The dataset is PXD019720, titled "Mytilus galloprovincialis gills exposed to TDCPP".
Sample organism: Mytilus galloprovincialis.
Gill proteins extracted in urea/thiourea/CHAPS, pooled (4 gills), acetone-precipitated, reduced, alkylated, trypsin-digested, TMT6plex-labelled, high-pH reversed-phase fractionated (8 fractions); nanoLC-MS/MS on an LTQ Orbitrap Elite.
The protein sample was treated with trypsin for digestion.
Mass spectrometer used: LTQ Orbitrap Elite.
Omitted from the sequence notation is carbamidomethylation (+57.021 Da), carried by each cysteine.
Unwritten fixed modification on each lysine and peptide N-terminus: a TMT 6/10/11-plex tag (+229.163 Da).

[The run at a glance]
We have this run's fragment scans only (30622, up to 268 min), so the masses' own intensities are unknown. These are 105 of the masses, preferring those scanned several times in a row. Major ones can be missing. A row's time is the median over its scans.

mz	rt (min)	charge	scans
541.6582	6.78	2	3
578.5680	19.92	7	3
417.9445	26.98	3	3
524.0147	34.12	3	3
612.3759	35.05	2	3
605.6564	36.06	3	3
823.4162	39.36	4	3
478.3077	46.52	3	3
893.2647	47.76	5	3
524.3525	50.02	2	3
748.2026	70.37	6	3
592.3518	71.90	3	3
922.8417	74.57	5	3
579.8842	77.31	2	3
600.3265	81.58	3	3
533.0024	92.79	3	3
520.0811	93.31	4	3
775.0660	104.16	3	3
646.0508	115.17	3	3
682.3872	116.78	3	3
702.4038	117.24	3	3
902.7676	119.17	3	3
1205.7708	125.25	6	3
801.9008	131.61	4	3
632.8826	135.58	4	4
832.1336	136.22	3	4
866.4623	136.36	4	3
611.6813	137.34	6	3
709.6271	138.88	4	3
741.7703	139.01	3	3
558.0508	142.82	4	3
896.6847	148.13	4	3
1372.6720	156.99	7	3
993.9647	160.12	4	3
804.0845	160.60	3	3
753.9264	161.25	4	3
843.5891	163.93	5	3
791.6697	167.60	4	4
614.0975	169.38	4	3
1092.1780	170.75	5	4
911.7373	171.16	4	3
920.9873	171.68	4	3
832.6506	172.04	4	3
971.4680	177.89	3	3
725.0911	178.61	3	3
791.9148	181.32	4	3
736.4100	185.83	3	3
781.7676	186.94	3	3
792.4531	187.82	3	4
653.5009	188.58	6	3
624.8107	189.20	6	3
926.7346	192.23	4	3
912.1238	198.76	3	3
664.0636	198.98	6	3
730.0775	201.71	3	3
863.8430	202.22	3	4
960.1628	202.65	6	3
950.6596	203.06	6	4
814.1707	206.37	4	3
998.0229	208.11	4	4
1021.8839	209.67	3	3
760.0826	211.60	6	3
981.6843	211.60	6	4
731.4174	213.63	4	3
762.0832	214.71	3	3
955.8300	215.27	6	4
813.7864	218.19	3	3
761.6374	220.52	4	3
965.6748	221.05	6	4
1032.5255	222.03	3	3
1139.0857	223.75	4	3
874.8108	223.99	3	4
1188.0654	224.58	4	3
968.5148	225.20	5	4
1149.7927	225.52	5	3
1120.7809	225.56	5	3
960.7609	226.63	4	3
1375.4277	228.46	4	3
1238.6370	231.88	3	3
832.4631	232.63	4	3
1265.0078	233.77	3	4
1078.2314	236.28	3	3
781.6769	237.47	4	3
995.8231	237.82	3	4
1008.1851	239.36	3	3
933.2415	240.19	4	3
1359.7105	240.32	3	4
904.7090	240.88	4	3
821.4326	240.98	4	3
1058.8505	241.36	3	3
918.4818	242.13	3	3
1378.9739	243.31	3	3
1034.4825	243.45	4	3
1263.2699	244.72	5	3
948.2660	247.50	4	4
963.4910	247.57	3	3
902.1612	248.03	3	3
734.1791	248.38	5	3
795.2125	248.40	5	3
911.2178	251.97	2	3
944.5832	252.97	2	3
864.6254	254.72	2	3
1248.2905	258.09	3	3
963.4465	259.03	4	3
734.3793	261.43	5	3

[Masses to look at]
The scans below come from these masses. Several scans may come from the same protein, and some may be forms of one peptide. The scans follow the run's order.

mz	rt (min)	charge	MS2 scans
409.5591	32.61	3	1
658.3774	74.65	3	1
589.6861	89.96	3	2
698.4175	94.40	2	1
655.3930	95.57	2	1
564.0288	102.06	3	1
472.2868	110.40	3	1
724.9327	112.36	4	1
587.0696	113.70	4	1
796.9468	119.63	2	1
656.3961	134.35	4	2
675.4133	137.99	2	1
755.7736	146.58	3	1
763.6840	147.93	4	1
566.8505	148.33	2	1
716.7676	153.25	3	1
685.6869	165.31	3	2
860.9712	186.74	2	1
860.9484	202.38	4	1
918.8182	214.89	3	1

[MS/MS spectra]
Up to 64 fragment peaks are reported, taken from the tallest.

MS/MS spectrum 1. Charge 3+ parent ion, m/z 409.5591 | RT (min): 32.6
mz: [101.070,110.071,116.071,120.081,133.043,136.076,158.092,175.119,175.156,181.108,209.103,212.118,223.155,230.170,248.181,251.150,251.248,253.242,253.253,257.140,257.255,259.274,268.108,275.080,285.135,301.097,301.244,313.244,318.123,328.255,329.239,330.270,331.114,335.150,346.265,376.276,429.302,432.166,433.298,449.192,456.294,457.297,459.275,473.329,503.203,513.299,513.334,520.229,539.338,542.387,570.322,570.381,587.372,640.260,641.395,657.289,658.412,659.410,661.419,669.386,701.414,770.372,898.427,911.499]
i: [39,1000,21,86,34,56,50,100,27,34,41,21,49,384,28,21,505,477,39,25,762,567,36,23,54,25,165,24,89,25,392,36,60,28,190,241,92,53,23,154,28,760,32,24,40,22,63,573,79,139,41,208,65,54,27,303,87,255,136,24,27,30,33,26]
Potential peptides:
#1 VQIHANCR: 99%
From: CFA20 domain-containing protein (MGAL_10B003809, A0A8B6G720)
Ions assigned:
175.119: y1
335.150: y2
449.192: y3
520.229: y4
657.289: y5
770.372: y6
898.427: y7
329.239: b1
457.297: b2
570.381: b3
158.092: y1-NH3
318.123: y2-NH3
432.166: y3-NH3
503.203: y4-NH3
640.260: y5-NH3
301.244: a1
429.302: a2
542.387: a3
181.108: internal-HA-CO
209.103: internal-HA
223.155: internal-IH-CO
251.150: internal-IH
275.080: internal-NC
101.070: Q immonium
110.071: H immonium
133.043: C(cam) immonium
230.170: cleaved tag

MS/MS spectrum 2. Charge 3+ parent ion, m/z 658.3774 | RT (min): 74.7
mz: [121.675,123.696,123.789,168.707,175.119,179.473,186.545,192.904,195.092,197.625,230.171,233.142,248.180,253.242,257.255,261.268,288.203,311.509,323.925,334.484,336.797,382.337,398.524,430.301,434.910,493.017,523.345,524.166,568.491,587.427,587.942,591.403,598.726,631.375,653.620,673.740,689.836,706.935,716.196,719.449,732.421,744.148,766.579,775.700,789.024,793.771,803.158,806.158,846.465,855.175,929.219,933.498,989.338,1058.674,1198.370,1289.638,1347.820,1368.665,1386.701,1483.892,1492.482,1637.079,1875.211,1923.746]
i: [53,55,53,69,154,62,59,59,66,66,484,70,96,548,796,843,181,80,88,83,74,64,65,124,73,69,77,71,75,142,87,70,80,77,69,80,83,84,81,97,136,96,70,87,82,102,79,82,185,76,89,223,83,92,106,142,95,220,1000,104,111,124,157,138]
Potential peptides:
#1 KPGANNSNTTLELR: 99%
From: RNA-binding protein 26 (MGAL_10B011535, A0A8B6BI45)
Ions assigned:
175.119: y1
288.203: y2
631.375: y5
732.421: y6
846.465: y7
933.498: y8
1289.638: y12
1386.701: y13
587.427: b1
230.171: cleaved tag

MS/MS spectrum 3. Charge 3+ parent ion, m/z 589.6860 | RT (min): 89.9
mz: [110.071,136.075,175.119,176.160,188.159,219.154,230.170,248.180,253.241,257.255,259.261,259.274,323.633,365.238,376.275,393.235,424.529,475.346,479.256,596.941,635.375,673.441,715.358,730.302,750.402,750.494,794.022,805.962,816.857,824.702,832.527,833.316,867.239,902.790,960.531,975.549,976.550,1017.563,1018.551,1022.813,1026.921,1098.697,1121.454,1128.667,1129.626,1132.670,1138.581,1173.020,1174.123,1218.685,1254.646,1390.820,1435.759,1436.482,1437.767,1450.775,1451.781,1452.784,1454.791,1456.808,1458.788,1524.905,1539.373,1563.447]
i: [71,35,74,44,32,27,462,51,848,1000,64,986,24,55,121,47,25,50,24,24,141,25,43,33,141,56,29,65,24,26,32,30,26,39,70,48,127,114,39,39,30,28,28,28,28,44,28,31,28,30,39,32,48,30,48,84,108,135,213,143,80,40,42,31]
Potential peptides:
#1 YKGPIDCVK: 90%
From: Citrate transport protein (MGAL_10B017470, A0A8B6GQ82)
Ions assigned:
376.275: y1
475.346: y2
635.375: y3
750.402: y4
960.531: y6
1017.563: y7
393.235: b1
750.494: b2
1132.670: b6
365.238: a1
136.075: Y immonium
230.170: cleaved tag

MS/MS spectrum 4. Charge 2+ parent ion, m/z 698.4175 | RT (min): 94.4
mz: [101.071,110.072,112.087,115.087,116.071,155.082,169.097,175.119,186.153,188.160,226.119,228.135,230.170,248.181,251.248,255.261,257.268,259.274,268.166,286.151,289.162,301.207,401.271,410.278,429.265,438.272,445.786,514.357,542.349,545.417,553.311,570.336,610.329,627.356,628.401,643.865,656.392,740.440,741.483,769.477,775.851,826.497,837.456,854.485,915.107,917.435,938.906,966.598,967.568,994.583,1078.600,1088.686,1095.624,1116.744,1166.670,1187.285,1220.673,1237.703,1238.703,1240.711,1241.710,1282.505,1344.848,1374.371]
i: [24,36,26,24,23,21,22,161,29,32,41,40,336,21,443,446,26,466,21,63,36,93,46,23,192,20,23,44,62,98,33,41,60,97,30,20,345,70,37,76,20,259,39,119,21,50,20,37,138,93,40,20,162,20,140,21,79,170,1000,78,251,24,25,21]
Potential peptides:
#1 AQINIGPAVQR: 99%
From: BCL2-associated athanogene 6 (MGAL_10B069681, A0A8B6G586)
Ions assigned:
175.119: y1
570.336: y5
627.356: y6
740.440: y7
854.485: y8
967.568: y9
1095.624: y10
301.207: b1
429.265: b2
542.349: b3
656.392: b4
769.477: b5
826.497: b6
994.583: b8
286.151: y2-NH3
553.311: y5-NH3
610.329: y6-NH3
837.456: y8-NH3
1078.600: y10-NH3
401.271: a2
514.357: a3
628.401: a4
741.483: a5
966.598: a8
226.119: internal-GPA
268.166: internal-IGP
101.071: Q immonium
112.087: R-NH3 immonium
230.170: cleaved tag

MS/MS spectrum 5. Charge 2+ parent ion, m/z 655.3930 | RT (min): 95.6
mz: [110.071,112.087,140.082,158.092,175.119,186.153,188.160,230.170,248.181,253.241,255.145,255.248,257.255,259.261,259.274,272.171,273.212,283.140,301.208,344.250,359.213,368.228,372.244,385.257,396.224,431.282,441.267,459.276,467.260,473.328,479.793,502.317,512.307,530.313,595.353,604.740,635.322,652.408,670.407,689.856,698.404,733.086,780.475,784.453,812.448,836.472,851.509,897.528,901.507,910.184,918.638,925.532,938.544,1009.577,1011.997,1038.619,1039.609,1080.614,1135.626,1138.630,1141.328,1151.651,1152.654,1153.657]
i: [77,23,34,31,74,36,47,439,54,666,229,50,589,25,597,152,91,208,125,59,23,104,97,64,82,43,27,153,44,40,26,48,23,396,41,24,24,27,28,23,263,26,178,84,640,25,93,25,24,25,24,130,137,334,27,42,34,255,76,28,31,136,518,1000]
Potential peptides:
#1 AASAPANILPR: 99%
From: Protein phosphatase 1 regulatory subunit 32 (MGAL_10B083336, A0A8B6DUH0)
Ions assigned:
175.119: y1
272.171: y2
385.257: y3
780.475: y7
851.509: y8
938.544: y9
1009.577: y10
301.208: b1
372.244: b2
459.276: b3
530.313: b4
698.404: b6
812.448: b7
925.532: b8
1038.619: b9
158.092: y1-NH3
255.145: y2-NH3
368.228: y3-NH3
595.353: y5-NH3
441.267: b3-H2O
512.307: b4-H2O
273.212: a1
344.250: a2
431.282: a3
502.317: a4
670.407: a6
784.453: a7
283.140: internal-PAN
396.224: internal-PANI
112.087: R-NH3 immonium
230.170: cleaved tag

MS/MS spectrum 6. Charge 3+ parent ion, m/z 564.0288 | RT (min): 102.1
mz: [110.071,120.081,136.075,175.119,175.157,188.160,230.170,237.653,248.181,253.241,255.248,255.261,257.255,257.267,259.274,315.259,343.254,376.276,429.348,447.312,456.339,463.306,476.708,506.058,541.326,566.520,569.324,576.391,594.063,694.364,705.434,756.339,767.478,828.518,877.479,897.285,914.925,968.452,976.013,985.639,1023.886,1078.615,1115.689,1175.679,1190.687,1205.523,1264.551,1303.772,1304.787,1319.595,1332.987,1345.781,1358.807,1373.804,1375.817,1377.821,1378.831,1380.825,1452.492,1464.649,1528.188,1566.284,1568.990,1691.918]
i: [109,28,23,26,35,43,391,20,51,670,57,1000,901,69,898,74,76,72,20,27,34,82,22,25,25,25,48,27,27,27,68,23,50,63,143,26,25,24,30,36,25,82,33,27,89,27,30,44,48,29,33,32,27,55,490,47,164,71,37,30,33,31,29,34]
Potential peptides:
#1 LLKGDEISK: 90%
From: Mitochondria-eating protein C-terminal domain-containing protein (MGAL_10B076470, A0A8B6D420)
Ions assigned:
376.276: y1
463.306: y2
576.391: y3
705.434: y4
877.479: y6
343.254: b1
456.339: b2
985.639: b5
315.259: a1
230.170: cleaved tag

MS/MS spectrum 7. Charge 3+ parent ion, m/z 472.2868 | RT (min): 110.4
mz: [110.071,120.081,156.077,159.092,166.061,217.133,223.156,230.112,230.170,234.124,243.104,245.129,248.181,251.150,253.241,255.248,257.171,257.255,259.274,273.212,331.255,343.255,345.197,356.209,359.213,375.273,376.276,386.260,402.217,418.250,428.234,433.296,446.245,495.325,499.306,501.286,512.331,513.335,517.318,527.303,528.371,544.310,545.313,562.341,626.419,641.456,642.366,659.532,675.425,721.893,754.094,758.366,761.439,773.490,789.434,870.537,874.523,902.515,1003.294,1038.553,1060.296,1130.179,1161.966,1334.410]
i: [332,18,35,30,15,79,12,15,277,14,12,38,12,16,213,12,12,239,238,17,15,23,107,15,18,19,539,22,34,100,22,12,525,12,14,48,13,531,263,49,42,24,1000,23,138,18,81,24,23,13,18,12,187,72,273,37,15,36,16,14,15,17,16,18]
Potential peptides:
#1 DTVPFLHK: 99%
From: Adenylosuccinate synthase (MGAL_10B065893, A0A8B6BXI6)
Ions assigned:
376.276: y1
513.335: y2
257.171: y2^2
626.419: y3
773.490: y4
870.537: y5
345.197: b1
446.245: b2
545.313: b3
642.366: b4
789.434: b5
902.515: b6
495.325: y2-H2O
428.234: b2-H2O
527.303: b3-H2O
418.250: a2
517.318: a3
761.439: a5
874.523: a6
217.133: internal-PF-CO
223.156: internal-LH-CO
245.129: internal-PF
251.150: internal-LH
110.071: H immonium
120.081: F immonium
230.170: cleaved tag

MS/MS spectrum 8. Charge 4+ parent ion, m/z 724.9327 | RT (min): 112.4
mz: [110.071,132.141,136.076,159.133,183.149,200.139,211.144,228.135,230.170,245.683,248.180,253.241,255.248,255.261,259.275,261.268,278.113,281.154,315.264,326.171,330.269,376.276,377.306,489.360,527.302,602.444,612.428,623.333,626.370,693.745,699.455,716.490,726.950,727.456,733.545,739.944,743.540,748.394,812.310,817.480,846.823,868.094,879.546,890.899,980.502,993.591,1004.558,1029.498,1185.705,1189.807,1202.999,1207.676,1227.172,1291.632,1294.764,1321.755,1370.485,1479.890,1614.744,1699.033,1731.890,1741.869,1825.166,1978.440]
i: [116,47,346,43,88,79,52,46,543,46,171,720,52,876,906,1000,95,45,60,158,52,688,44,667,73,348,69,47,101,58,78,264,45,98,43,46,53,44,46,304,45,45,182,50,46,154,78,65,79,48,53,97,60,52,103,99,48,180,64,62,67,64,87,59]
Potential peptides:
#1 DKDKPAHPLDVNYNLLK: 99%
From: Poly [ADP-ribose] polymerase (MGAL_10B072802, A0A8B6CNC1)
Ions assigned:
376.276: y1
489.360: y2
602.444: y3
716.490: y4
879.546: y5
993.591: y6
1207.676: y8
817.480: b3
1479.890: b7
699.455: y4-NH3
326.171: internal-PLD
110.071: H immonium
136.076: Y immonium
230.170: cleaved tag

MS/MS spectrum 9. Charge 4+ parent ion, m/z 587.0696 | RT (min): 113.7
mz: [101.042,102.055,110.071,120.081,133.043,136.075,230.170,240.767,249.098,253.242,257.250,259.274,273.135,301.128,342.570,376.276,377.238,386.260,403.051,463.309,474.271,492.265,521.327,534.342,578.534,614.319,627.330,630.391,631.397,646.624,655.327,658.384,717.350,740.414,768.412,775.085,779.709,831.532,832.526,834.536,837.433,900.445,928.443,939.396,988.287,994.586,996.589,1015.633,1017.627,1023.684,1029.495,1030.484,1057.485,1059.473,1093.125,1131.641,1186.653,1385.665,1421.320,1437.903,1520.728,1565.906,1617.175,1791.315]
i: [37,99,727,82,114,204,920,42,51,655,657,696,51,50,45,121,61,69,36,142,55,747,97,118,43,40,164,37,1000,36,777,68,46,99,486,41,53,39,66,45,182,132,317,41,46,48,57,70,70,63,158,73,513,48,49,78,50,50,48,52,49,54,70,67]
Potential peptides:
#1 FDYLCEHYKPASK: 99%
From: Obg-like ATPase 1 (MGAL_10B076908, A0A8B6FBK7)
Ions assigned:
376.276: y1
463.309: y2
534.342: y3
631.397: y4
377.238: b1
492.265: b2
655.327: b3
768.412: b4
928.443: b5
1057.485: b6
627.330: a3
740.414: a4
900.445: a5
1029.495: a6
273.135: internal-HY-CO
301.128: internal-HY
521.327: internal-YK
658.384: internal-HYK
102.055: E immonium
110.071: H immonium
120.081: F immonium
133.043: C(cam) immonium
136.075: Y immonium
230.170: cleaved tag

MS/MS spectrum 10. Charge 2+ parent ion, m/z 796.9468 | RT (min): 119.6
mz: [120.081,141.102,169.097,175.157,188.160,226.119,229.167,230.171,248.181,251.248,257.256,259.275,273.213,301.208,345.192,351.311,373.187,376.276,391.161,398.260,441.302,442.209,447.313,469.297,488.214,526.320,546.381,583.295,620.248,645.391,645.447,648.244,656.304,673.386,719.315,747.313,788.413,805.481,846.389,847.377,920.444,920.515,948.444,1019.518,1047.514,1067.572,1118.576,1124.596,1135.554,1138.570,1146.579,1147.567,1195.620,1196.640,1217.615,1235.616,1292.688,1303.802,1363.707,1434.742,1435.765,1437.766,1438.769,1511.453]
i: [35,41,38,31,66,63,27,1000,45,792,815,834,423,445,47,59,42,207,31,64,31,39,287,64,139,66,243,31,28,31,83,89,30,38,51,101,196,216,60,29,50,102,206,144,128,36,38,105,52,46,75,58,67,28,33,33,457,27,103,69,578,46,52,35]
Potential peptides:
#1 APAGFDCVVAK: 99%
From: Poly [ADP-ribose] polymerase (MGAL_10B072802, A0A8B6CNC1)
Ions assigned:
376.276: y1
447.313: y2
546.381: y3
645.447: y4
805.481: y5
920.515: y6
1067.572: y7
1124.596: y8
1292.688: y10
301.208: b1
398.260: b2
469.297: b3
526.320: b4
673.386: b5
788.413: b6
948.444: b7
1047.514: b8
1146.579: b9
1217.615: b10
273.213: a1
441.302: a3
645.391: a5
920.444: a7
1019.518: a8
226.119: internal-PAG
373.187: internal-PAGF
391.161: internal-AGFD
488.214: internal-PAGFD
648.244: internal-PAGFDC
120.081: F immonium
230.171: cleaved tag

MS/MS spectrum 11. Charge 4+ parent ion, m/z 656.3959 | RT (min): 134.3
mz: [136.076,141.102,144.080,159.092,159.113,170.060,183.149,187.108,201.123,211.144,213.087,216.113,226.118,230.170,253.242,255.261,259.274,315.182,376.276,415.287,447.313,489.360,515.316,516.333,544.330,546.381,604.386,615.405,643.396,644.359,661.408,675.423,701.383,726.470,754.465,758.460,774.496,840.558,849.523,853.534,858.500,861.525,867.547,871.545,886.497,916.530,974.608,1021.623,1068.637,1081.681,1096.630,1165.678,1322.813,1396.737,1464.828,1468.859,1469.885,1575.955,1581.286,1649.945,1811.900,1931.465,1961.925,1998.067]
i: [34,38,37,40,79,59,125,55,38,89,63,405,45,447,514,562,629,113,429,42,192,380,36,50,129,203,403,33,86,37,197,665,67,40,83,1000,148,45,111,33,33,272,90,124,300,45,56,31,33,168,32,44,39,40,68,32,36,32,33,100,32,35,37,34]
Potential peptides:
#1 KFDKNGDGVISVADLK: 99%
From: EF-hand domain-containing protein (MGAL_10B017415, A0A8B6ELY9)
Ions assigned:
376.276: y1
489.360: y2
604.386: y3
675.423: y4
774.496: y5
861.525: y6
974.608: y7
849.523: b3
916.530: b11-NH3^2
644.359: internal-DKNG
230.170: cleaved tag

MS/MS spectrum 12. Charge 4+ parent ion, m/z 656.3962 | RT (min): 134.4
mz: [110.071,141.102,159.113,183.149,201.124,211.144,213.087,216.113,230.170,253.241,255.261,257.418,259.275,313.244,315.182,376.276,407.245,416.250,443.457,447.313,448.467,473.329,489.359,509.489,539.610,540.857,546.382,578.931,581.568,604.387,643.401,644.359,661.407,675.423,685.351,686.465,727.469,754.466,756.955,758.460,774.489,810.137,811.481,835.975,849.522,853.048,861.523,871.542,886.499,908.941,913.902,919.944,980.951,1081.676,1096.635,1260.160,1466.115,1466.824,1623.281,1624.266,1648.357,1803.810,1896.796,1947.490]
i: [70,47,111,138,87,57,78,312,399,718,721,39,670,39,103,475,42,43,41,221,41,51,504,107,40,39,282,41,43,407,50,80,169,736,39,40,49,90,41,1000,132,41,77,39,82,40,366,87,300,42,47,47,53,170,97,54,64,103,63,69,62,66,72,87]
Same precursor as scan 11 and at about the same time. The peaks in common include that scan's b3, y1, y2, y3, y4, y5 and y6.
Potential peptides:
#1 KFDKNGDGVISVADLK: 90%
From: EF-hand domain-containing protein (MGAL_10B017415, A0A8B6ELY9)
Ions assigned:
376.276: y1
489.359: y2
604.387: y3
675.423: y4
774.489: y5
861.523: y6
849.522: b3
644.359: internal-DKNG
230.170: cleaved tag

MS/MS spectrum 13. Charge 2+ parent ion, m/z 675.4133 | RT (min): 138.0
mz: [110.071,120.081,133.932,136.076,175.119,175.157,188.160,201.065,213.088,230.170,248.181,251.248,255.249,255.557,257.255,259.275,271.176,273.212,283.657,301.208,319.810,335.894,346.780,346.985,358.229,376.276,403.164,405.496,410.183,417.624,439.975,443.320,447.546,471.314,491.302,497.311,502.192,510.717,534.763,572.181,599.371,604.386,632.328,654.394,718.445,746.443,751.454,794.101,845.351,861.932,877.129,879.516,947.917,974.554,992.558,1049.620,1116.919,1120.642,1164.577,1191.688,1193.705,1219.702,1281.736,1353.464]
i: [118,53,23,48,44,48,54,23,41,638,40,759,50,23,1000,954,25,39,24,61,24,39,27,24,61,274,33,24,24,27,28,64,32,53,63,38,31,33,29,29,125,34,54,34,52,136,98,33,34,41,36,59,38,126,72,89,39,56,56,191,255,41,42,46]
Potential peptides:
#1 AGLQFLDK: 99%
From: Spartin (MGAL_10B056063, A0A8B6HPY7)
Ions assigned:
376.276: y1
491.302: y2
604.386: y3
751.454: y4
879.516: y5
1049.620: y7
301.208: b1
358.229: b2
471.314: b3
599.371: b4
746.443: b5
974.554: b7
273.212: a1
443.320: a3
718.445: a5
120.081: F immonium
230.170: cleaved tag

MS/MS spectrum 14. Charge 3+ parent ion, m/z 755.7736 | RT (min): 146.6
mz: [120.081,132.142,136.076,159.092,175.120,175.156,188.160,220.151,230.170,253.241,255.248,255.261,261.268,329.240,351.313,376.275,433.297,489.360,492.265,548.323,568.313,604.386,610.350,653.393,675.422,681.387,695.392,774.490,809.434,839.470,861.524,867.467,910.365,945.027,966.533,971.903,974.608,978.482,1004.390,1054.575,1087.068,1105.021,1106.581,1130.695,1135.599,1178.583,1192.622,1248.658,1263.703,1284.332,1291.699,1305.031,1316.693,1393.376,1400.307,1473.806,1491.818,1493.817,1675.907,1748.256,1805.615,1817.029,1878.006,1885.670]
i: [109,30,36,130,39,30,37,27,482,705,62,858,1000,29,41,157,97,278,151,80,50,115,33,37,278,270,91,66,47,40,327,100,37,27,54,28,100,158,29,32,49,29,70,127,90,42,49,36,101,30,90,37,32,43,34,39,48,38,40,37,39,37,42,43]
Against scan 11, this peptide measures about 357.26 Da lighter. Recurring here: that scan's y1, y2, y3, y4, y5, y6 and y7. Shifted by that mass: that scan's b3 to 492.265 (b2 here).
Potential peptides:
#1 FDKNGDGVISVADLK: 99%
From: EF-hand domain-containing protein (MGAL_10B017415, A0A8B6ELY9)
Ions assigned:
376.275: y1
489.360: y2
604.386: y3
675.422: y4
774.490: y5
861.524: y6
974.608: y7
1130.695: y9
492.265: b2
568.313: b6^2
1291.699: b8
1491.818: b10
1473.806: b10-H2O
1263.703: a8
120.081: F immonium
230.170: cleaved tag

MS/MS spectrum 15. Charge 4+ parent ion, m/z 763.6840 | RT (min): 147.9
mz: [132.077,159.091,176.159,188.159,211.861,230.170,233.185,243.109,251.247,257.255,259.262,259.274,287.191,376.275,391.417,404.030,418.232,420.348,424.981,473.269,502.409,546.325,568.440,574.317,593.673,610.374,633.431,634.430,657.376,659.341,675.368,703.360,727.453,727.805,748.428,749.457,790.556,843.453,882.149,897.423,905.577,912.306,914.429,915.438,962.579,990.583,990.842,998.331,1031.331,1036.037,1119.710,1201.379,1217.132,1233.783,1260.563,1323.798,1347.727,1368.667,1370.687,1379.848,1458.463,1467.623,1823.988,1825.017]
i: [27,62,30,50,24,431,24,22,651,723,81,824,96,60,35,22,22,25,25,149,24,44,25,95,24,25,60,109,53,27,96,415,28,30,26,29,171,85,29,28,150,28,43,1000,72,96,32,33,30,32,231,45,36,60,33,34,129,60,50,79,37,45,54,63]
Potential peptides:
#1 GWTEPDPSKDTFLTLDGKK: 99%
From: Poly [ADP-ribose] polymerase (MGAL_10B072802, A0A8B6CNC1)
Ions assigned:
376.275: y1
790.556: y3
905.577: y4
1119.710: y6
287.191: b1
473.269: b2
574.317: b3
703.360: b4
915.438: b6
897.423: b6-H2O
546.325: a3
675.368: a4
657.376: internal-DPSK
159.091: W immonium
230.170: cleaved tag

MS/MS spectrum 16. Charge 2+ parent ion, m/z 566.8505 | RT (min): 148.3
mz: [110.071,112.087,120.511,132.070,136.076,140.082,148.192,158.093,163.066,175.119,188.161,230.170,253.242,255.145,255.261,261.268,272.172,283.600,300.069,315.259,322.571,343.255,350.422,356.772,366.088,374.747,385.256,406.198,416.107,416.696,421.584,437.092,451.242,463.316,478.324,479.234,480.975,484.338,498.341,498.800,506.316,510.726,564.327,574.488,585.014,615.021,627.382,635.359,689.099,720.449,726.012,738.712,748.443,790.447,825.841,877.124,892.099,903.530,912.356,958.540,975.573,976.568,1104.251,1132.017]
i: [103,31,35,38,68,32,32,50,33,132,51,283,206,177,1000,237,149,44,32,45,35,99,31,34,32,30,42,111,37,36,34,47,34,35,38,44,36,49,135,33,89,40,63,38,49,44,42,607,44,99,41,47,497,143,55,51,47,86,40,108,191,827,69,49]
Potential peptides:
#1 LYELIPR: 99%
From: Transmembrane protein 173 (MGAL_10B030688, A0A8B6HQN2)
Ions assigned:
175.119: y1
272.172: y2
385.256: y3
498.341: y4
627.382: y5
790.447: y6
343.255: b1
506.316: b2
635.359: b3
748.443: b4
158.093: y1-NH3
255.145: y2-NH3
315.259: a1
478.324: a2
720.449: a4
406.198: internal-YEL
112.087: R-NH3 immonium
136.076: Y immonium
230.170: cleaved tag

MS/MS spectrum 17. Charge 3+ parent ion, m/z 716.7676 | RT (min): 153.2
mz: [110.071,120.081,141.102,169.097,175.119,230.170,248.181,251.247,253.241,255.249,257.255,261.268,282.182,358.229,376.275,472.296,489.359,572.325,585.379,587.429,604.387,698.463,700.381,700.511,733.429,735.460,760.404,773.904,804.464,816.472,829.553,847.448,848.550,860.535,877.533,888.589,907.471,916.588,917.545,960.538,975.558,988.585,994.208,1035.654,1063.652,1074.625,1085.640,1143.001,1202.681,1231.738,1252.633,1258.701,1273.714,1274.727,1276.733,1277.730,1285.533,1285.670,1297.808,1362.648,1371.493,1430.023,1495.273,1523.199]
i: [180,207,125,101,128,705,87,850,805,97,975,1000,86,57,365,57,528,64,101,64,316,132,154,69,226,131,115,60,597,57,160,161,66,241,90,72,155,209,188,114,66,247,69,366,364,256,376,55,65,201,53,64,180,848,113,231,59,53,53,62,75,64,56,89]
Potential peptides:
#1 KLESFPALAEDLK: 99%
From: Adenylosuccinate synthase (MGAL_10B065893, A0A8B6BXI6)
Ions assigned:
376.275: y1
489.359: y2
604.387: y3
733.429: y4
804.464: y5
917.545: y6
988.585: y7
1085.640: y8
587.429: b1
700.511: b2
829.553: b3
916.588: b4
1063.652: b5
1231.738: b7
888.589: a4
1035.654: a5
282.182: internal-PAL
120.081: F immonium
230.170: cleaved tag

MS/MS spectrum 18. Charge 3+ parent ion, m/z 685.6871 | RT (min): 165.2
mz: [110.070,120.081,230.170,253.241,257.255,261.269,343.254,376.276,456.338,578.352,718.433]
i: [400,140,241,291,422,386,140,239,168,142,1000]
Potential peptides:
#1 LIFDHDMFNDAMK: 90%
From: Poly [ADP-ribose] polymerase (MGAL_10B072802, A0A8B6CNC1)
Ions assigned:
376.276: y1
578.352: y3
343.254: b1
456.338: b2
718.433: b4
110.070: H immonium
120.081: F immonium
230.170: cleaved tag

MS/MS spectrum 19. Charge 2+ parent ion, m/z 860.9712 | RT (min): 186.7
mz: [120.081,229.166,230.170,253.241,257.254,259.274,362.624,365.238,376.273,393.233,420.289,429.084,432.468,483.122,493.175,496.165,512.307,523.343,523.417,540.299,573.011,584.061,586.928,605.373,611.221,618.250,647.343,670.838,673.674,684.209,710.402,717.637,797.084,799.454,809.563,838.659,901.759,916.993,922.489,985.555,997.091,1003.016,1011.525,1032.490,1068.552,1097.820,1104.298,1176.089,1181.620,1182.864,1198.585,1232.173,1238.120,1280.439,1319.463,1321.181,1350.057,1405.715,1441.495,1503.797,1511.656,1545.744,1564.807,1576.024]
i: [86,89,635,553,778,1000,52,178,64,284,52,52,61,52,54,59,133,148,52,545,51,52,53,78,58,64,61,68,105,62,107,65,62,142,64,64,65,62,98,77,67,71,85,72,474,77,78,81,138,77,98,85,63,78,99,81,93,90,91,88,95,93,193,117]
Potential peptides:
#1 YFIGPDFEFK: 99%
From: Band 7 domain-containing protein (MGAL_10B070312, A0A8B6CV33)
Ions assigned:
376.273: y1
523.343: y2
799.454: y4
1011.525: y6
1068.552: y7
1181.620: y8
393.233: b1
540.299: b2
710.402: b4
922.489: b6
1198.585: b8
365.238: a1
512.307: a2
120.081: F immonium
230.170: cleaved tag

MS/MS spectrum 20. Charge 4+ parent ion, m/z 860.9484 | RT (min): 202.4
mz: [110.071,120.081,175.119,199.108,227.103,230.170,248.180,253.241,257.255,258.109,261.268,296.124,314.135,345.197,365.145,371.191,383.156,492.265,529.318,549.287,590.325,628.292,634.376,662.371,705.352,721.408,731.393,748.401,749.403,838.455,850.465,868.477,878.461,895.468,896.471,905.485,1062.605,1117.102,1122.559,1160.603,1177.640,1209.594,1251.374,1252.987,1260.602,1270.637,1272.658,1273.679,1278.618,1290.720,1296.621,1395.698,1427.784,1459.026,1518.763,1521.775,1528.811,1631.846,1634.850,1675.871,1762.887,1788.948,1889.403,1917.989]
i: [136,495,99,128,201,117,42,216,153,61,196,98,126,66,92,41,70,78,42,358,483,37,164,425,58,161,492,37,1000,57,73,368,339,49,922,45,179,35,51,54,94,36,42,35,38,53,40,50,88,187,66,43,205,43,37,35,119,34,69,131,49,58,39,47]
Potential peptides:
#1 DFGLSFPESSVQELFTHIDKDGSGTIR: 99%
From: EF-hand domain-containing protein (MGAL_10B017415, A0A8B6ELY9)
Ions assigned:
175.119: y1
590.325: y6
705.352: y7
1062.605: y8
1177.640: y9
1290.720: y10
1427.784: y11
1528.811: y12
1675.871: y13
838.455: y13^2
345.197: b1
492.265: b2
549.287: b3
662.371: b4
749.403: b5
896.471: b6
1122.559: b8
1209.594: b9
1296.621: b10
1395.698: b11
1160.603: y9-NH3
1273.679: y10-NH3
731.393: b5-H2O
878.461: b6-H2O
1278.618: b10-H2O
634.376: a4
721.408: a5
868.477: a6
199.108: internal-PE-CO
227.103: internal-PE
258.109: internal-QE
296.124: internal-PES-H2O
314.135: internal-PES
371.191: internal-QEL
628.292: internal-PESSVQ
110.071: H immonium
120.081: F immonium
230.170: cleaved tag

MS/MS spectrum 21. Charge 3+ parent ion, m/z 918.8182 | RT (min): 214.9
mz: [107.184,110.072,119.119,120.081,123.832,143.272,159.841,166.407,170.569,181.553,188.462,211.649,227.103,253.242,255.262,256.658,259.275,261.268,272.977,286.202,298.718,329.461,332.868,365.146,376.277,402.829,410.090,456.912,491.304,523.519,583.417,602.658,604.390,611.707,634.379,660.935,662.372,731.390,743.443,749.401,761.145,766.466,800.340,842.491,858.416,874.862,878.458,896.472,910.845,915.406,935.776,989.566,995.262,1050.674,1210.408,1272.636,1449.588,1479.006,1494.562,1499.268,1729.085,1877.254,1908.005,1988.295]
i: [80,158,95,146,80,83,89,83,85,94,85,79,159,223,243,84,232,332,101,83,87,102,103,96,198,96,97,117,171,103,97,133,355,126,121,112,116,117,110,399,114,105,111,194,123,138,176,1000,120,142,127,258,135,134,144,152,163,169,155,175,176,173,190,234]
Against scan 20, this peptide measures about 686.33 Da lighter. The peaks in common include scan 20's b4, b5 and b6. Moved by the same mass: that scan's y8 to 376.277 (y1 here), y9 to 491.304 (y2 here), y10 to 604.390 (y3 here), y12 to 842.491 (y5 here).
Potential peptides:
#1 DFGLSFPESSVQELFTHIDK: 90%
From: EF-hand domain-containing protein (MGAL_10B017415, A0A8B6ELY9)
Ions assigned:
376.277: y1
491.304: y2
604.390: y3
842.491: y5
989.566: y6
662.372: b4
749.401: b5
896.472: b6
731.390: b5-H2O
878.458: b6-H2O
634.379: a4
110.072: H immonium
120.081: F immonium

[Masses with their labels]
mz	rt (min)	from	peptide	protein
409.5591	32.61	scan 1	VQIHANCR	CFA20 domain-containing protein (A0A8B6G720)
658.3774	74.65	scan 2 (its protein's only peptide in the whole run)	KPGANNSNTTLELR	RNA-binding protein 26 (A0A8B6BI45) (rests on one peptide)
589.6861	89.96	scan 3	YKGPIDCVK	Citrate transport protein (A0A8B6GQ82)
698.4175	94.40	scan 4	AQINIGPAVQR	BCL2-associated athanogene 6 (A0A8B6G586)
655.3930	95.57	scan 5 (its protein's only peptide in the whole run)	AASAPANILPR	Protein phosphatase 1 regulatory subunit 32 (A0A8B6DUH0) (rests on one peptide)
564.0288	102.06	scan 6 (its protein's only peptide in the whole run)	LLKGDEISK	Mitochondria-eating protein C-terminal domain-containing protein (A0A8B6D420) (rests on one peptide)
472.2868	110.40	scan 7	DTVPFLHK	Adenylosuccinate synthase (A0A8B6BXI6)
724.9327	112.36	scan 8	DKDKPAHPLDVNYNLLK	Poly [ADP-ribose] polymerase (A0A8B6CNC1)
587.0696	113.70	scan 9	FDYLCEHYKPASK	Obg-like ATPase 1 (A0A8B6FBK7)
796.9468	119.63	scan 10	APAGFDCVVAK	Poly [ADP-ribose] polymerase (A0A8B6CNC1)
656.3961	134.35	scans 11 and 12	KFDKNGDGVISVADLK	EF-hand domain-containing protein (A0A8B6ELY9)
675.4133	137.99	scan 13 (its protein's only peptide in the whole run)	AGLQFLDK	Spartin (A0A8B6HPY7) (rests on one peptide)
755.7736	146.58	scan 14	FDKNGDGVISVADLK	EF-hand domain-containing protein (A0A8B6ELY9)
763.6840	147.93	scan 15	GWTEPDPSKDTFLTLDGKK	Poly [ADP-ribose] polymerase (A0A8B6CNC1)
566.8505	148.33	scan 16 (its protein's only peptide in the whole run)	LYELIPR	Transmembrane protein 173 (A0A8B6HQN2) (rests on one peptide)
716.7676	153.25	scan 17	KLESFPALAEDLK	Adenylosuccinate synthase (A0A8B6BXI6)
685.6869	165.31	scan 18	LIFDHDMFNDAMK	Poly [ADP-ribose] polymerase (A0A8B6CNC1)
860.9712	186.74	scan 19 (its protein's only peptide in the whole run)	YFIGPDFEFK	Band 7 domain-containing protein (A0A8B6CV33) (rests on one peptide)
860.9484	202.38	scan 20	DFGLSFPESSVQELFTHIDKDGSGTIR	EF-hand domain-containing protein (A0A8B6ELY9)
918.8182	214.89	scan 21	DFGLSFPESSVQELFTHIDK	EF-hand domain-containing protein (A0A8B6ELY9)

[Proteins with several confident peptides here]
- Scans 7 and 17: 2 peptides of Adenylosuccinate synthase (MGAL_10B065893, A0A8B6BXI6). These scans cover residues 12-19 and 162-174 of its 236 residues.
- Scans 8, 10, 15 and 18: 4 peptides of Poly [ADP-ribose] polymerase (MGAL_10B072802, A0A8B6CNC1). These scans cover residues 189-201, 304-320 and 456-485 of its 528 residues.
- Scans 11, 12, 14, 20 and 21: 4 peptides of EF-hand domain-containing protein (MGAL_10B017415, A0A8B6ELY9). These scans cover residues 24-50 and 76-91 of its 161 residues.